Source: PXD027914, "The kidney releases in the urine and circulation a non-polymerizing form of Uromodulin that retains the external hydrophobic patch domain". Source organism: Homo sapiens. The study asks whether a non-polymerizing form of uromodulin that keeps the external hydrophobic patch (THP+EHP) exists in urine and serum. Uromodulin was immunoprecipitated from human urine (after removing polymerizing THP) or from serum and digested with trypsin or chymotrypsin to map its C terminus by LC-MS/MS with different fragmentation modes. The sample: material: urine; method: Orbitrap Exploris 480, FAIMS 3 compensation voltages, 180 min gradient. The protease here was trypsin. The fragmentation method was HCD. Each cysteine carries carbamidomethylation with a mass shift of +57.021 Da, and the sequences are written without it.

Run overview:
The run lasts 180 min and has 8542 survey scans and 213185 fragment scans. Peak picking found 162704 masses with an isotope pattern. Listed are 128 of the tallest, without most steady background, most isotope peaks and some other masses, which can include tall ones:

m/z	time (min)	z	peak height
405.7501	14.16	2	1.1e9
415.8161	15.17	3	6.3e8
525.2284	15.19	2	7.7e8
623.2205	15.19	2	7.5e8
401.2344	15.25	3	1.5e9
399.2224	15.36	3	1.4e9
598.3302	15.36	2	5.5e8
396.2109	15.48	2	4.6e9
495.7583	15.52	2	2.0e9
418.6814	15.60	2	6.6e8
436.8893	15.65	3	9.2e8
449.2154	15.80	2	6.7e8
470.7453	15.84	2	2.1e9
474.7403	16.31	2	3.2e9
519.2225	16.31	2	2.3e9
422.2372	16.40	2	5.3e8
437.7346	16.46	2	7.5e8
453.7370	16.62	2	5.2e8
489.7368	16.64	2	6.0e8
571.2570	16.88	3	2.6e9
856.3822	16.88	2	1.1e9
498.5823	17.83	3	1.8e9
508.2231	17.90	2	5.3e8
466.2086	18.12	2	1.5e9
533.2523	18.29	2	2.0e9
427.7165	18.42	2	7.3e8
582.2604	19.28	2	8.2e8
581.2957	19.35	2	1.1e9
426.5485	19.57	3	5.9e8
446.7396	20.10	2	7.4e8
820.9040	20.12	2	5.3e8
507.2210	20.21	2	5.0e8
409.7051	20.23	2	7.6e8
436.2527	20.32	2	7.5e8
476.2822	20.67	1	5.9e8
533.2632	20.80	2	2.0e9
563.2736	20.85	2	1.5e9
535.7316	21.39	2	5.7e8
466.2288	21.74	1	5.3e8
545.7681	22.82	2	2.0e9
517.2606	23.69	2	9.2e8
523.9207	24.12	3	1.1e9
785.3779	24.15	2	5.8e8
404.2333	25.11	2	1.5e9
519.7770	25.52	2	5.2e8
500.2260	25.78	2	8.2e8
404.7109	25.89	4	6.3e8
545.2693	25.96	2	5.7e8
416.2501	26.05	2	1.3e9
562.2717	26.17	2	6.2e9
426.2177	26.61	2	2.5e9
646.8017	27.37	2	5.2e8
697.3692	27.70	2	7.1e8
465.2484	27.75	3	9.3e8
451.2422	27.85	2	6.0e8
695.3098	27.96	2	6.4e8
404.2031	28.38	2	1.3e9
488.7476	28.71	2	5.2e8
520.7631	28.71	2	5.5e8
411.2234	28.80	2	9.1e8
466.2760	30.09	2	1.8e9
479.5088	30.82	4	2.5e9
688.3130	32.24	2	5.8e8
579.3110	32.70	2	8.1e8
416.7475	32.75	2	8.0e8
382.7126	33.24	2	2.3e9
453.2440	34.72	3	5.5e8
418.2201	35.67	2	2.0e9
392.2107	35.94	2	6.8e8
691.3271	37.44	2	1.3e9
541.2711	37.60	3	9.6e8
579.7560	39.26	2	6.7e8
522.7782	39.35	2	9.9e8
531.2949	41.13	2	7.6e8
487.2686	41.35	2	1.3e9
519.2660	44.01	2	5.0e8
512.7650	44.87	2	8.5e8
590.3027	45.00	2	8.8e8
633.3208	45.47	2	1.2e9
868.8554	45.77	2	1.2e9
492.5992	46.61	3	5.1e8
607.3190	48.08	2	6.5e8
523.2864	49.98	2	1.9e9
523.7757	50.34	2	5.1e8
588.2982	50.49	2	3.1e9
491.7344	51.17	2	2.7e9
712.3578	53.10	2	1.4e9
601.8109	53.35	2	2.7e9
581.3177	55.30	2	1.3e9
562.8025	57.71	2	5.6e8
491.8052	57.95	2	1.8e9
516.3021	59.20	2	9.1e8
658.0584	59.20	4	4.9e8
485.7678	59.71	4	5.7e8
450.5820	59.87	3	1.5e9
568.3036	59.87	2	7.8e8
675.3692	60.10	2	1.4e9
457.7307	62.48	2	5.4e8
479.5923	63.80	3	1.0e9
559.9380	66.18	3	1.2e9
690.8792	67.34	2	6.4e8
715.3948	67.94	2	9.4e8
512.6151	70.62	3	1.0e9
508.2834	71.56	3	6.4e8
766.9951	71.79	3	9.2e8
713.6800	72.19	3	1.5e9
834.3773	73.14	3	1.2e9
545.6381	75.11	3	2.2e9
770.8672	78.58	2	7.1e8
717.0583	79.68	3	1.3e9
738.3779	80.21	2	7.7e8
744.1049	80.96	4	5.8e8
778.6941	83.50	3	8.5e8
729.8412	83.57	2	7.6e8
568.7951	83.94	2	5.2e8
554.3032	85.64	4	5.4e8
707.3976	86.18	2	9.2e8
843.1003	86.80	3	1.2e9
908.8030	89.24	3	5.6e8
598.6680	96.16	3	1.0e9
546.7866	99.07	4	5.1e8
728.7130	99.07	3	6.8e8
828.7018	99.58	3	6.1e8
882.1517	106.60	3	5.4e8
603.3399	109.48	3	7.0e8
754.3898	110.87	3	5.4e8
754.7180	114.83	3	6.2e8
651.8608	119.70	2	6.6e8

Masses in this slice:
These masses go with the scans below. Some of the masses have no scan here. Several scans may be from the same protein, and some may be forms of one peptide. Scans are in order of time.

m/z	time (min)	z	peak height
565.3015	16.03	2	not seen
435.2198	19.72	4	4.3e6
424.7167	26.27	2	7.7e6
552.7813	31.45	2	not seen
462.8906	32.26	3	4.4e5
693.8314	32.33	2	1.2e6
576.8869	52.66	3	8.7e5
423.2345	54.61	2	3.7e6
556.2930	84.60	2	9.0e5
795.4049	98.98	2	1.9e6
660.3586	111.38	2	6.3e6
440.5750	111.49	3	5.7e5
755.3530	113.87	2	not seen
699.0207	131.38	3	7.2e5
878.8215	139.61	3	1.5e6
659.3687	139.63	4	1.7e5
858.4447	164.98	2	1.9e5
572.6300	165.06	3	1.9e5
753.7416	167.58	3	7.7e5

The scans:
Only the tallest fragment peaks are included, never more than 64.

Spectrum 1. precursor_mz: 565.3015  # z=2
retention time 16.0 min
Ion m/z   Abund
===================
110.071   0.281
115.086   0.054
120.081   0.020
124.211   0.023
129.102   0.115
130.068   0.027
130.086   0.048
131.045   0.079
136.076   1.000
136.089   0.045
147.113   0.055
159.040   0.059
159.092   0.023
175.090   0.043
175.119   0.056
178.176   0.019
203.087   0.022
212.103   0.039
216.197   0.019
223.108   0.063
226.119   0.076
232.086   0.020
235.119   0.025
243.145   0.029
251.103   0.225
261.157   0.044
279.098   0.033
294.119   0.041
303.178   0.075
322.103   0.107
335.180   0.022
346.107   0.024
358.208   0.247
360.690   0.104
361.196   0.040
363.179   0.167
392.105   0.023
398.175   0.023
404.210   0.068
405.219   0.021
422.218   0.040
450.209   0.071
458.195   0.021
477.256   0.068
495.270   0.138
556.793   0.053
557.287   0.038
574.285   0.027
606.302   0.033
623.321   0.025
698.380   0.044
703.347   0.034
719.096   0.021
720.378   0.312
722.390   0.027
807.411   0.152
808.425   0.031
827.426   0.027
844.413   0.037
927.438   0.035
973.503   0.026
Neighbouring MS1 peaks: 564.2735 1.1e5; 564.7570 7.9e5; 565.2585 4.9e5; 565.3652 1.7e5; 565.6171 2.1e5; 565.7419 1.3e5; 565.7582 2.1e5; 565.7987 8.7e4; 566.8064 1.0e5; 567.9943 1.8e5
Best match: none found

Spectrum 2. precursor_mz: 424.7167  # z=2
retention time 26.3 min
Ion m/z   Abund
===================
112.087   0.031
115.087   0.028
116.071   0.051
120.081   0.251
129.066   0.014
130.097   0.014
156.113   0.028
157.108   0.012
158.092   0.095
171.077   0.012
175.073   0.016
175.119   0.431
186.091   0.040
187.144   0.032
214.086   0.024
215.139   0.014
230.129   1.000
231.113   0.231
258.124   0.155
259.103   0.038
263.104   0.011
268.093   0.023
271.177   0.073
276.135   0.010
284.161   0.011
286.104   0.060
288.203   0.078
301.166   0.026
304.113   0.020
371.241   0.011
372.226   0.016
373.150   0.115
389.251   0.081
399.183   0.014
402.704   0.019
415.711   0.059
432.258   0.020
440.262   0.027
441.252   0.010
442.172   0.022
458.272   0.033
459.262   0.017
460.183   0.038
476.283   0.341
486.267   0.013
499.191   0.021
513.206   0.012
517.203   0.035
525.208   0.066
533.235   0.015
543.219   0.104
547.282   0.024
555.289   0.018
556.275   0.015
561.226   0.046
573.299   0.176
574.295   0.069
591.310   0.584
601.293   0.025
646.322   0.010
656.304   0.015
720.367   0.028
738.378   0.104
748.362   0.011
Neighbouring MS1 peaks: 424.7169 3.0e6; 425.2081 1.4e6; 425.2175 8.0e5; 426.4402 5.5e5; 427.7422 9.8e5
Best match: AWESSLR - 55% or another sequence or form - 45%
Source protein: Putative heat shock protein HSP 90-alpha A4 (HSP90AA4P, Q58FG1), if the peptide is right
Assigned peaks: immonium R-NH3 (112.087), y1-H2O (157.108), y1-NH3 (158.092), int(SS) (175.073), y1 (175.119), a2 (230.129), b2 (258.124), y2-NH3 (271.177), int(ESS-H2O) (286.104), y2 (288.203), int(ESS) (304.113), p-H2O++ (415.711), a5 (533.235), b5-H2O (543.219), b5 (561.226), y5-H2O (573.299), y5 (591.310), b6-H2O (656.304)

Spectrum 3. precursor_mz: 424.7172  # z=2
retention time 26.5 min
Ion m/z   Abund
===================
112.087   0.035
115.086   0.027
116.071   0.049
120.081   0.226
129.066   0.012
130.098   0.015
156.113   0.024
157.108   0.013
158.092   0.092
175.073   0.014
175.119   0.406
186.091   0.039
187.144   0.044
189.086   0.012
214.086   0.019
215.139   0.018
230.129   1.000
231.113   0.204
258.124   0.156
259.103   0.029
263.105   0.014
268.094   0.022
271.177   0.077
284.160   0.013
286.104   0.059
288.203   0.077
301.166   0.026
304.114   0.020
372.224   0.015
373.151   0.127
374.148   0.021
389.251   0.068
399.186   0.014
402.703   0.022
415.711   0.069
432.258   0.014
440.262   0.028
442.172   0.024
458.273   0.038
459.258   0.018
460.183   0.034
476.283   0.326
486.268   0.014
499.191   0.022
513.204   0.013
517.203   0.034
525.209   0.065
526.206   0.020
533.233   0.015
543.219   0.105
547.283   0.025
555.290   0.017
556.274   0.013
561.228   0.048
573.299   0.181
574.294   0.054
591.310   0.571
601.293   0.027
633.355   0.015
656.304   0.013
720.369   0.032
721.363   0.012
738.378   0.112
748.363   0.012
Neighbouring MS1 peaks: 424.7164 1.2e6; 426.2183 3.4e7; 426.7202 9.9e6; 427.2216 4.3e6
Best match: AWESSLR - 75% or another sequence or form - 25%
Source protein: Putative heat shock protein HSP 90-alpha A4 (HSP90AA4P, Q58FG1), if the peptide is right
Assigned peaks: immonium R-NH3 (112.087), y1-H2O (157.108), y1-NH3 (158.092), int(SS) (175.073), y1 (175.119), a2 (230.129), b2 (258.124), y2-NH3 (271.177), int(ESS-H2O) (286.104), y2 (288.203), int(ESS) (304.114), p-H2O++ (415.711), a5 (533.233), b5-H2O (543.219), b5 (561.228), y5-H2O (573.299), y5 (591.310), b6-H2O (656.304)

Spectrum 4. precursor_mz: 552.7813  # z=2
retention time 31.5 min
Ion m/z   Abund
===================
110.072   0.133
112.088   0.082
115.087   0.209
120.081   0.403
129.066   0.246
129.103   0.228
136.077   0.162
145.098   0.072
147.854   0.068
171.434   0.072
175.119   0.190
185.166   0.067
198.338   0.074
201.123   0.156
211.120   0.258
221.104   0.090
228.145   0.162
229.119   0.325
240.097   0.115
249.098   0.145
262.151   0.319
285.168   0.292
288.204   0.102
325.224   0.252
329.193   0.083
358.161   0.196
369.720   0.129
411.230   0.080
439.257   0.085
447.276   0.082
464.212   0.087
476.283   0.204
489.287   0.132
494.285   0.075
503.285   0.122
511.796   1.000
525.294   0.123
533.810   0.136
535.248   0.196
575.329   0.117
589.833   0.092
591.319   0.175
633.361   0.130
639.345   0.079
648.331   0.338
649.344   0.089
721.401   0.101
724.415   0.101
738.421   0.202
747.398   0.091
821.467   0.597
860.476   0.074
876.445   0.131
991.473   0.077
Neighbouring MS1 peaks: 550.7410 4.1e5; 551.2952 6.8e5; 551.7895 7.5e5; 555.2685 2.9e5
Best match: LDEVLASDSR - 99%
Source protein: Alpha-N-acetylglucosaminidase (NAGLU, P54802)
Assigned peaks: immonium R-NH3 (112.088), y1 (175.119), a2 (201.123), b2 (229.119), y2 (262.151), b3 (358.161), y4 (464.212), y5 (535.248), y6 (648.331), y7 (747.398), y8 (876.445), y9 (991.473)

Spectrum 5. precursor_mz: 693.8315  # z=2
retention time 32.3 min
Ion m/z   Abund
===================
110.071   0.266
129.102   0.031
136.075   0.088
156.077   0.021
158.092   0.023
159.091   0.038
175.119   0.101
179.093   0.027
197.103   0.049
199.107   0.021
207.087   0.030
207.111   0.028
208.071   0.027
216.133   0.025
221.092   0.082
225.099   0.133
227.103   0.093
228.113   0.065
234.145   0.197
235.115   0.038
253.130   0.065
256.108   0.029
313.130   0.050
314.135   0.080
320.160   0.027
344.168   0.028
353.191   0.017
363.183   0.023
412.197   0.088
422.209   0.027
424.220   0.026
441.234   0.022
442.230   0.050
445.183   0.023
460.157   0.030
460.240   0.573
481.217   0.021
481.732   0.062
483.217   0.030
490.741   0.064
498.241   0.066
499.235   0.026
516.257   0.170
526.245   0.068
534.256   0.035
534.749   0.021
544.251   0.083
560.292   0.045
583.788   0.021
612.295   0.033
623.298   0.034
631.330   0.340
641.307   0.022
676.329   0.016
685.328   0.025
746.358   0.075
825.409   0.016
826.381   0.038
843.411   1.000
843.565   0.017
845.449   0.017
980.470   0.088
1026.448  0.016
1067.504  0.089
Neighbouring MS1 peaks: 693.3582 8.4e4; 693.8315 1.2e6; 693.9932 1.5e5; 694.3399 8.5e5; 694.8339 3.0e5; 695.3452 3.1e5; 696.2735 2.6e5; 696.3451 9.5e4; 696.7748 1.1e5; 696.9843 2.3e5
Best match: YGVSHPDAGAAWR - 99%
Source protein: Alpha-N-acetylglucosaminidase (NAGLU, P54802)
Assigned peaks: immonium H (110.071), immonium Y (136.075), y1-NH3 (158.092), immonium W (159.091), y1 (175.119), int(SH-CO) (197.103), int(SH-H2O) (207.087), b2 (221.092), int(SH) (225.099), b3 (320.160), y2-NH3 (344.168), y8++ (422.209), y9-H2O++ (481.732), int(PDAGAA) (483.217), y9++ (490.741), a5 (516.257), b5-H2O (526.245), y10++ (534.256), b5 (544.251), y5 (560.292), y11++ (583.788), y12++ (612.295), b6-H2O (623.298), y6 (631.330), b6 (641.307), y7 (746.358), y8-NH3 (826.381), y8 (843.411), y9 (980.470), y10 (1067.504)

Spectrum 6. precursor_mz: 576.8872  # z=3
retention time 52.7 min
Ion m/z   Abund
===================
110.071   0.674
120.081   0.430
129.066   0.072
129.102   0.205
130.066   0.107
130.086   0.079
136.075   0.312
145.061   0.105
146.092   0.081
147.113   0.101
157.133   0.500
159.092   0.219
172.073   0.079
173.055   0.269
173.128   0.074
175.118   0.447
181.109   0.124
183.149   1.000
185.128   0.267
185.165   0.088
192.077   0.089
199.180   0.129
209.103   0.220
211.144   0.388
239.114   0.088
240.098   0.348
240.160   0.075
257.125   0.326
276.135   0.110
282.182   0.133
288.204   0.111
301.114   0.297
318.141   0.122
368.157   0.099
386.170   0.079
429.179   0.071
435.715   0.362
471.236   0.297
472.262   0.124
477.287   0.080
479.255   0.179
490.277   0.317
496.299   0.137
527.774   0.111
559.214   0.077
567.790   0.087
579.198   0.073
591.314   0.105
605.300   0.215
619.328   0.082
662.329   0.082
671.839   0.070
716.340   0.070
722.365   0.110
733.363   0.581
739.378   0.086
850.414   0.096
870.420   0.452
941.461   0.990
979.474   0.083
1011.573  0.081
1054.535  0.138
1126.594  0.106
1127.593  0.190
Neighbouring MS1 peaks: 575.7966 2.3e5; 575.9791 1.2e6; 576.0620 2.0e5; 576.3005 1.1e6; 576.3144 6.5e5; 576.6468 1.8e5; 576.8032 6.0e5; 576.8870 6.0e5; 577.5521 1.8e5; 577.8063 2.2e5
Best match: not identified

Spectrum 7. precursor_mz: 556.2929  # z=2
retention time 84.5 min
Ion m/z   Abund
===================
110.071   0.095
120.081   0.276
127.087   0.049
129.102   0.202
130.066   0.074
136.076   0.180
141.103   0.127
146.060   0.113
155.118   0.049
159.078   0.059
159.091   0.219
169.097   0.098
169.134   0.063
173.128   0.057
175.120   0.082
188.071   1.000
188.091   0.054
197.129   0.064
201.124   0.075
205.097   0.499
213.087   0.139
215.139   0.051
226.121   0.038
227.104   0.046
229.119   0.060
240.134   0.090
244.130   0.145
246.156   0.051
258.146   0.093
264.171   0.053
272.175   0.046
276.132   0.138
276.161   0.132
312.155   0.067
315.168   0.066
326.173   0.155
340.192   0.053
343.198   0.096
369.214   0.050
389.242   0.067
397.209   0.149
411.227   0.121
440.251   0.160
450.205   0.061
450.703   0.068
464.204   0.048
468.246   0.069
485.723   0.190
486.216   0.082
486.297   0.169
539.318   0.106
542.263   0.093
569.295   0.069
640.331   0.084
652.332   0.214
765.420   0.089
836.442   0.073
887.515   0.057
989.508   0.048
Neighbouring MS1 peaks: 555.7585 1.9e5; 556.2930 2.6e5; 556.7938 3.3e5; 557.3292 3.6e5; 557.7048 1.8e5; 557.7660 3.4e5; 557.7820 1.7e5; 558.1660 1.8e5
Best match: KDPVPDLAAW - 99%
Source protein: Alpha-N-acetylglucosaminidase (NAGLU, P54802)
Assigned peaks: immonium W (159.091), y1 (205.097), b2-H2O (226.121), b2-NH3 (227.104), b2 (244.130), y2 (276.132), int(DPV) (312.155), int(PDL) (326.173), int(PDLA) (397.209), b4 (440.251), int(PDLAA) (468.246), b6 (652.332), b7 (765.420), b8 (836.442)

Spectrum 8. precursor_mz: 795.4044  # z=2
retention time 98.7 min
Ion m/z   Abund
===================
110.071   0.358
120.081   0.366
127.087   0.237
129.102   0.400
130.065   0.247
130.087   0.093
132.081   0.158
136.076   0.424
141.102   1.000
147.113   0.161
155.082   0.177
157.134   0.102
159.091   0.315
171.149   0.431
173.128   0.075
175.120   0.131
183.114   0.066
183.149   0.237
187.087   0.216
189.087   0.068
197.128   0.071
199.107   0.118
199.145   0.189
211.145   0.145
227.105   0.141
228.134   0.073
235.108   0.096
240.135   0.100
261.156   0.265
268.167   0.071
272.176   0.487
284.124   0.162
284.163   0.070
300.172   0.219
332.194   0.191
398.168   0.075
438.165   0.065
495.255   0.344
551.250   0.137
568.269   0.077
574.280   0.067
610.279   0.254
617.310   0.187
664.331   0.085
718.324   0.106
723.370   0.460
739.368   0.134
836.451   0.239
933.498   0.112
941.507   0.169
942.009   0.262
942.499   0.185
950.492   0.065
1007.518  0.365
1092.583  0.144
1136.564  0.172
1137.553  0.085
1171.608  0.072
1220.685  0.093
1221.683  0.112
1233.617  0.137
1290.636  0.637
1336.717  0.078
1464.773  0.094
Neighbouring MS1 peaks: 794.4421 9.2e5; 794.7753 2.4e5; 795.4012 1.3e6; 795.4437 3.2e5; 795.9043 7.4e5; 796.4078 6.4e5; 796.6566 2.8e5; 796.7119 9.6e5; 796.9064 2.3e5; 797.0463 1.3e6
Best match: LWGPEGNILDYANK - 99%
Source protein: Alpha-N-acetylglucosaminidase (NAGLU, P54802)
Assigned peaks: y1-H2O (129.102), y1-NH3 (130.087), immonium Y (136.076), y1 (147.113), immonium W (159.091), y2 (261.156), a2 (272.176), int(GPE) (284.124), b2 (300.172), y3 (332.194), int(PEGN) (398.168), y4 (495.255), y5 (610.279), y11++ (617.310), y6 (723.370), y7 (836.451), y8 (950.492), y9 (1007.518), y10 (1136.564), y11 (1233.617), y12 (1290.636)

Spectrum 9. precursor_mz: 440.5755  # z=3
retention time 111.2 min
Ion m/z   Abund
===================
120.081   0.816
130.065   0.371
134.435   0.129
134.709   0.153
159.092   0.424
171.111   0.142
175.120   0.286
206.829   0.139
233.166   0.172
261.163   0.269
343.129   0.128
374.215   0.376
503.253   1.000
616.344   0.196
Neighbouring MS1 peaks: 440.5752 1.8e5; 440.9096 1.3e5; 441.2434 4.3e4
Best match: FLLGSWLEQAR - 99%
Source protein: Alpha-N-acetylglucosaminidase (NAGLU, P54802)
Assigned peaks: immonium F (120.081), immonium W (159.092), y1 (175.120), a2 (233.166), b2 (261.163), y3 (374.215), y4 (503.253), y5 (616.344)

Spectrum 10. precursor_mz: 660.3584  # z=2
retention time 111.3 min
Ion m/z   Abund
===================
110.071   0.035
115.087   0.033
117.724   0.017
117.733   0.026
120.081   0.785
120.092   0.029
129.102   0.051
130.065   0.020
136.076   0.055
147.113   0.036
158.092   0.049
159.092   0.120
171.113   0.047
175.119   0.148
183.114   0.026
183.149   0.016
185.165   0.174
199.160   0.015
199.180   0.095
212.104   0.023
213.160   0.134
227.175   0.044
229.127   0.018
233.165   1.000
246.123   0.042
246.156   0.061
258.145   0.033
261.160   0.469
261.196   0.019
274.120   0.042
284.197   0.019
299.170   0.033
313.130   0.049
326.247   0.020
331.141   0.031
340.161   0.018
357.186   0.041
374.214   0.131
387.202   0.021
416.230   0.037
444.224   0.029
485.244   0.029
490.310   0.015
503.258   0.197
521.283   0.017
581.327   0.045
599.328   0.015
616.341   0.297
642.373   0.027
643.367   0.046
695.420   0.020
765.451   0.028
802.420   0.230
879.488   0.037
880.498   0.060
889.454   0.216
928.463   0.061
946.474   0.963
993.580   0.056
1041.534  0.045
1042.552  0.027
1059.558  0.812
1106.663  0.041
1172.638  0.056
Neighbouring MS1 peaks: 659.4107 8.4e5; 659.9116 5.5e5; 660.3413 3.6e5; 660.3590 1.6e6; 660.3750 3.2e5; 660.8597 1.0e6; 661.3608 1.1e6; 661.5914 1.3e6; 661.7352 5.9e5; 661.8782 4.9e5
Same neutral mass as scan 9, at another charge and at about the same time. Shared peaks include that scan's b2, y1, y3, y4 and y5.
Best match: FLLGSWLEQAR - 99%
Source protein: Alpha-N-acetylglucosaminidase (NAGLU, P54802)
Assigned peaks: immonium F (120.081), y1-NH3 (158.092), immonium W (159.092), int(LG) (171.113), y1 (175.119), int(LL-CO) (199.180), int(LL) (227.175), y2-NH3 (229.127), a2 (233.165), int(SW-CO) (246.123), y2 (246.156), int(LGS) (258.145), b2 (261.160), int(SW) (274.120), int(LLG) (284.197), int(GSW-H2O) (313.130), int(GSW) (331.141), y3-NH3 (357.186), y3 (374.214), int(SWL) (387.202), int(LGSW) (444.224), y4-H2O (485.244), y4 (503.258), y5 (616.341), y6 (802.420), y7 (889.454), y8-H2O (928.463), y8 (946.474), y9 (1059.558), y10 (1172.638)

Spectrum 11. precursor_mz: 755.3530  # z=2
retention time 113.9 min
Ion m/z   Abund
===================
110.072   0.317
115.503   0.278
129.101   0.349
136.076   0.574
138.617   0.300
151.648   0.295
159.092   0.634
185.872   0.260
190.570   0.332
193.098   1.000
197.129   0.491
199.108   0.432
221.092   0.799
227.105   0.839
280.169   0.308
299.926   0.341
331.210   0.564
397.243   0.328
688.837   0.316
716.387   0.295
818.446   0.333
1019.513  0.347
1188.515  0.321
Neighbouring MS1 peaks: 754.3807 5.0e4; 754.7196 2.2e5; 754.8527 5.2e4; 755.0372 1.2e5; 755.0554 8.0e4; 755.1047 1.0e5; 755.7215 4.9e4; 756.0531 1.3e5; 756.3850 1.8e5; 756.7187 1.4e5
Best match: not identified

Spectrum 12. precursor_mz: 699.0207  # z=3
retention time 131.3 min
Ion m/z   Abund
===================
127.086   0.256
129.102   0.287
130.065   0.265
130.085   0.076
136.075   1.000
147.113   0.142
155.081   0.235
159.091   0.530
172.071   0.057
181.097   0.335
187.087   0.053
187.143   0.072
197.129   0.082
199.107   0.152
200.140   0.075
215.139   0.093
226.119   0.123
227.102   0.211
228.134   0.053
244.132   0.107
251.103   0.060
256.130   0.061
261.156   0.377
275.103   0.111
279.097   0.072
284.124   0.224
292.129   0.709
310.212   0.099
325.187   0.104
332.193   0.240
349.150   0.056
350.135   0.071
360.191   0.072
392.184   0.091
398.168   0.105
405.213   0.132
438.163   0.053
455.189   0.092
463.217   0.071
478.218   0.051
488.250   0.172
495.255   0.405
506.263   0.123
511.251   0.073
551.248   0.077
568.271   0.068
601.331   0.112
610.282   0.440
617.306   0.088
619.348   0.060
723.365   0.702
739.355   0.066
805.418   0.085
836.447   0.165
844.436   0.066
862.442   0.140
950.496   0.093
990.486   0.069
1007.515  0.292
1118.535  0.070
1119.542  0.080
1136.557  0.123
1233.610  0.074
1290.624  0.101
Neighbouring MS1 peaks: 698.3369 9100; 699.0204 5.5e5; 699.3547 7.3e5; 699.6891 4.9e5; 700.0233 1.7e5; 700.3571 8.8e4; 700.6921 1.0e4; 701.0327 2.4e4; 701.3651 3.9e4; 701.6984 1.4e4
Against scan 8, this peptide measures about 505.25 Da heavier. The peaks in common include scan 8's y6, y7, y8, y9, y10, y11, y11++ and y12. Moved by the same mass: scan 8's b2 to 805.418 (b6 here).
Best match: YQLTLWGPEGNILDYANK - 99%
Source protein: Alpha-N-acetylglucosaminidase (NAGLU, P54802)
Assigned peaks: int(GP-CO) (127.086), y1-H2O (129.102), y1-NH3 (130.085), immonium Y (136.075), y1 (147.113), int(GP) (155.081), immonium W (159.091), int(GN) (172.071), int(LT-CO) (187.143), int(LT-H2O) (197.129), int(PE-CO) (199.107), int(NI-CO) (200.140), int(LT) (215.139), int(PE) (227.102), int(NI) (228.134), y2-NH3 (244.132), int(DY-CO) (251.103), y2 (261.156), b2-NH3 (275.103), int(DY) (279.097), int(GPE) (284.124), b2 (292.129), y3 (332.193), int(YAN) (349.150), int(DYA) (350.135), int(LDY) (392.184), int(PEGN) (398.168), b3 (405.213), int(LDYA) (463.217), b4-H2O (488.250), y4 (495.255), b4 (506.263), int(PEGNI) (511.251), b5-H2O (601.331), y5 (610.282), y11++ (617.306), b5 (619.348), y6 (723.365), b6 (805.418), y7 (836.447), b7-H2O (844.436), b7 (862.442), y8 (950.496), y9-NH3 (990.486), y9 (1007.515), y10 (1136.557), y11 (1233.610), y12 (1290.624)

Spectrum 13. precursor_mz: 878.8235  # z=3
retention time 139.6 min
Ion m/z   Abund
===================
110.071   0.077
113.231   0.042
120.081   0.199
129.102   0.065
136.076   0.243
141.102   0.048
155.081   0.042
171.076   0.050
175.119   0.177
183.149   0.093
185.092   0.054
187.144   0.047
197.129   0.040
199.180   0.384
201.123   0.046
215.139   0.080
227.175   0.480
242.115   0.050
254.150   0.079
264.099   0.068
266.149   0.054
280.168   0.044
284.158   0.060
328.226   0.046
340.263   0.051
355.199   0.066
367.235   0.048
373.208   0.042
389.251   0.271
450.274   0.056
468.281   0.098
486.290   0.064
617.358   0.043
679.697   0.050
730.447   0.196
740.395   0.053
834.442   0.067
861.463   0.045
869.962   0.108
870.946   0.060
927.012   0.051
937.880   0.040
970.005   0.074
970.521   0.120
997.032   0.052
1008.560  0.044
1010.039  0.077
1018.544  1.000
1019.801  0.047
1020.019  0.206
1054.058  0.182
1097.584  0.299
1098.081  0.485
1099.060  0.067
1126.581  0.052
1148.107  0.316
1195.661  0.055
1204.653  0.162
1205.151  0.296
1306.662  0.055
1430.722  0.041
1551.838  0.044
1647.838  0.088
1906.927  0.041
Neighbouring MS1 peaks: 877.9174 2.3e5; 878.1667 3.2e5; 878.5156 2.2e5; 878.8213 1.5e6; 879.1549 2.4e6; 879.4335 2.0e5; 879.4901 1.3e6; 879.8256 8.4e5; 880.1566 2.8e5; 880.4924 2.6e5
Best match: LLLTSAPSLATSPAFRYDLLDLTR - 99%
Source protein: Alpha-N-acetylglucosaminidase (NAGLU, P54802)
Assigned peaks: immonium F (120.081), immonium Y (136.076), y1 (175.119), int(PS) (185.092), int(LT-CO) (187.144), int(LT-H2O) (197.129), a2 (199.180), int(SL) (201.123), int(LT) (215.139), b2 (227.175), int(LLT) (328.226), b3 (340.263), int(LTSA) (373.208), y3 (389.251), y5 (617.358), y6 (730.447), y12++ (740.395), y14++ (834.442), y15++ (869.962), y17++ (970.005), y18-NH3++ (1010.039), y18++ (1018.544), y19++ (1054.058), y20++ (1097.584), y20++ isotope (1098.081), y21++ (1148.107), y22-H2O++ (1195.661), y22++ (1204.653), y22++ isotope (1205.151)

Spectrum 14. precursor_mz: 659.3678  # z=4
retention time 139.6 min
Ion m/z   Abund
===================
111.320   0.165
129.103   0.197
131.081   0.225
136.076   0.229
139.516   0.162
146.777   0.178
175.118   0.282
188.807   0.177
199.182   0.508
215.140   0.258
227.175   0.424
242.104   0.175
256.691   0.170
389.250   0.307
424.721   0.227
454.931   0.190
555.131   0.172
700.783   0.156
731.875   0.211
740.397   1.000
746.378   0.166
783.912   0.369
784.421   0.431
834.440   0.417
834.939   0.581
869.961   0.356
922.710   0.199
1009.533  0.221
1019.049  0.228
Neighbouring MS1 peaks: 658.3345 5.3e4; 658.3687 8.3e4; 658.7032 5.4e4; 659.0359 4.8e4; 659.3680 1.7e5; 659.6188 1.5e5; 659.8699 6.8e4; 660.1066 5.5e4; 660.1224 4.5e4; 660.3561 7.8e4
Same neutral mass as scan 13, in a different charge state and at about the same time. The peaks in common include that scan's b2, y1, y3, y12++, y14++ and y15++.
Best match: LLLTSAPSLATSPAFRYDLLDLTR - 90%
Source protein: Alpha-N-acetylglucosaminidase (NAGLU, P54802)
Assigned peaks: immonium Y (136.076), y1 (175.118), a2 (199.182), int(LT) (215.140), b2 (227.175), y3 (389.250), y12-NH3++ (731.875), y12++ (740.397), y13++ (783.912), y14++ (834.440), y14++ isotope (834.939), y15++ (869.961), b19++ (1009.533)

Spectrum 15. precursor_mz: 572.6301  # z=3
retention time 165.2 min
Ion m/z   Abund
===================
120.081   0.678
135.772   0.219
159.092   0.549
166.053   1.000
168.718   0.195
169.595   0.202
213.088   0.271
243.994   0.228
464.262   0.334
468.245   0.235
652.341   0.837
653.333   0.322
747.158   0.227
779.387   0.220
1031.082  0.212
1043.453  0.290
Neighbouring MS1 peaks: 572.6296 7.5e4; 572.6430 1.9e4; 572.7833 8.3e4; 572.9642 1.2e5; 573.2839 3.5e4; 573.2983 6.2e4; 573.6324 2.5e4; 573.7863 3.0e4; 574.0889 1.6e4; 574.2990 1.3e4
Best match: DPVPDLAAWVTSFAAR - 90%
Source protein: Alpha-N-acetylglucosaminidase (NAGLU, P54802)
Assigned peaks: immonium F (120.081), immonium W (159.092), b2 (213.088), y4 (464.262), int(PDLAA) (468.245), y6 (652.341), b8 (779.387)

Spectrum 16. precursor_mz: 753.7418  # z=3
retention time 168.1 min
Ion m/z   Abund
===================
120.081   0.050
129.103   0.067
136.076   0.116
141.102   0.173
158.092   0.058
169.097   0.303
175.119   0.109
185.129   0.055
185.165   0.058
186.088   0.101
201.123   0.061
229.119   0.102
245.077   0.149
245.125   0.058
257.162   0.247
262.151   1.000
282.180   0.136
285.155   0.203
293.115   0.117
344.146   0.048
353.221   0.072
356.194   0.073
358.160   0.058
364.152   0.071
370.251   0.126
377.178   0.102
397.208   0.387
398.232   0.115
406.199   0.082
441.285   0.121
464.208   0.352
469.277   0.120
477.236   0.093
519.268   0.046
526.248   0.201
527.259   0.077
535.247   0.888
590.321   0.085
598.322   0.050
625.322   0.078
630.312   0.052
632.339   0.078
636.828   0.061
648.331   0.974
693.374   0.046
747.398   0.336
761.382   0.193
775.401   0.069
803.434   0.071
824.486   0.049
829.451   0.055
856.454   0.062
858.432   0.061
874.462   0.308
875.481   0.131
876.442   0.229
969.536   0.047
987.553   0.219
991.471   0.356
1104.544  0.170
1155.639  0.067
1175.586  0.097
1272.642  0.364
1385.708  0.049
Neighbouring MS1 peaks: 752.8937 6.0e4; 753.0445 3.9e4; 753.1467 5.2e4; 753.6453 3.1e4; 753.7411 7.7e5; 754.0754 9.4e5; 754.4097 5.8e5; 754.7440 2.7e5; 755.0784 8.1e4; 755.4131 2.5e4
Compared with scan 4, this peptide measures about 1154.66 Da heavier. Shared peaks include that scan's y1, y2, y4, y5, y6, y7, y8 and y9.
Best match: AGGVLAYELLPALDEVLASDSR - 90%
Source protein: Alpha-N-acetylglucosaminidase (NAGLU, P54802)
Assigned peaks: immonium Y (136.076), int(PA-CO) (141.102), a3 (158.092), int(PA) (169.097), y1 (175.119), int(LA) (185.129), b3 (186.088), int(LD-CO) (201.123), int(LD) (229.119), int(DE) (245.077), y2-NH3 (245.125), a4 (257.162), y2 (262.151), int(LPA) (282.180), b4 (285.155), int(YE) (293.115), int(DEV) (344.146), int(LDE) (358.160), int(AYE) (364.152), y3 (377.178), int(PALD) (397.208), int(YEL) (406.199), y4 (464.208), b6 (469.277), int(LAYE) (477.236), int(PALDE) (526.248), y5 (535.247), int(PALDEV) (625.322), y6-H2O (630.312), b7 (632.339), y12++ (636.828), y6 (648.331), y13++ (693.374), y7 (747.398), b8 (761.382), b9-H2O (856.454), y8-H2O (858.432), b9 (874.462), y8 (876.442), b10-H2O (969.536), b10 (987.553), y9 (991.471), y10 (1104.544), b12 (1155.639), y11 (1175.586), y12 (1272.642), y13 (1385.708)

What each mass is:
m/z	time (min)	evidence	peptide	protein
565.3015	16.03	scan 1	unlabelled	-
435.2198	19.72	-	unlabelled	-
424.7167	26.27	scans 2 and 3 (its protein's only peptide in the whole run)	AWESSLR (uncertain)	HSP90AA4P, if the peptide is right (rests on one peptide)
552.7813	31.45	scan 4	LDEVLASDSR	NAGLU
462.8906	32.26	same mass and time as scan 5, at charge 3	YGVSHPDAGAAWR	NAGLU
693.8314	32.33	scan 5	YGVSHPDAGAAWR	NAGLU
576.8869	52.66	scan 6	unlabelled	-
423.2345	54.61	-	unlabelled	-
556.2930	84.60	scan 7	KDPVPDLAAW	NAGLU
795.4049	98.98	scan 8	LWGPEGNILDYANK	NAGLU
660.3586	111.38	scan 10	FLLGSWLEQAR	NAGLU
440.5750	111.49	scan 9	FLLGSWLEQAR	NAGLU
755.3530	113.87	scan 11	unlabelled	-
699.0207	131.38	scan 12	YQLTLWGPEGNILDYANK	NAGLU
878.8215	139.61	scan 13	LLLTSAPSLATSPAFRYDLLDLTR	NAGLU
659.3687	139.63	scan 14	LLLTSAPSLATSPAFRYDLLDLTR	NAGLU
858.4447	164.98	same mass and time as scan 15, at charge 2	DPVPDLAAWVTSFAAR	NAGLU
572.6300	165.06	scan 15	DPVPDLAAWVTSFAAR	NAGLU
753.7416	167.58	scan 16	AGGVLAYELLPALDEVLASDSR	NAGLU

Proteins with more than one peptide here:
- Scans 4, 5, 7, 8, 9, 10, 12, 13, 14, 15 and 16: 9 peptides of Alpha-N-acetylglucosaminidase (NAGLU, P54802). These scans cover residues 465-481, 483-495, 542-565, 594-626 and 644-661 of its 743 residues.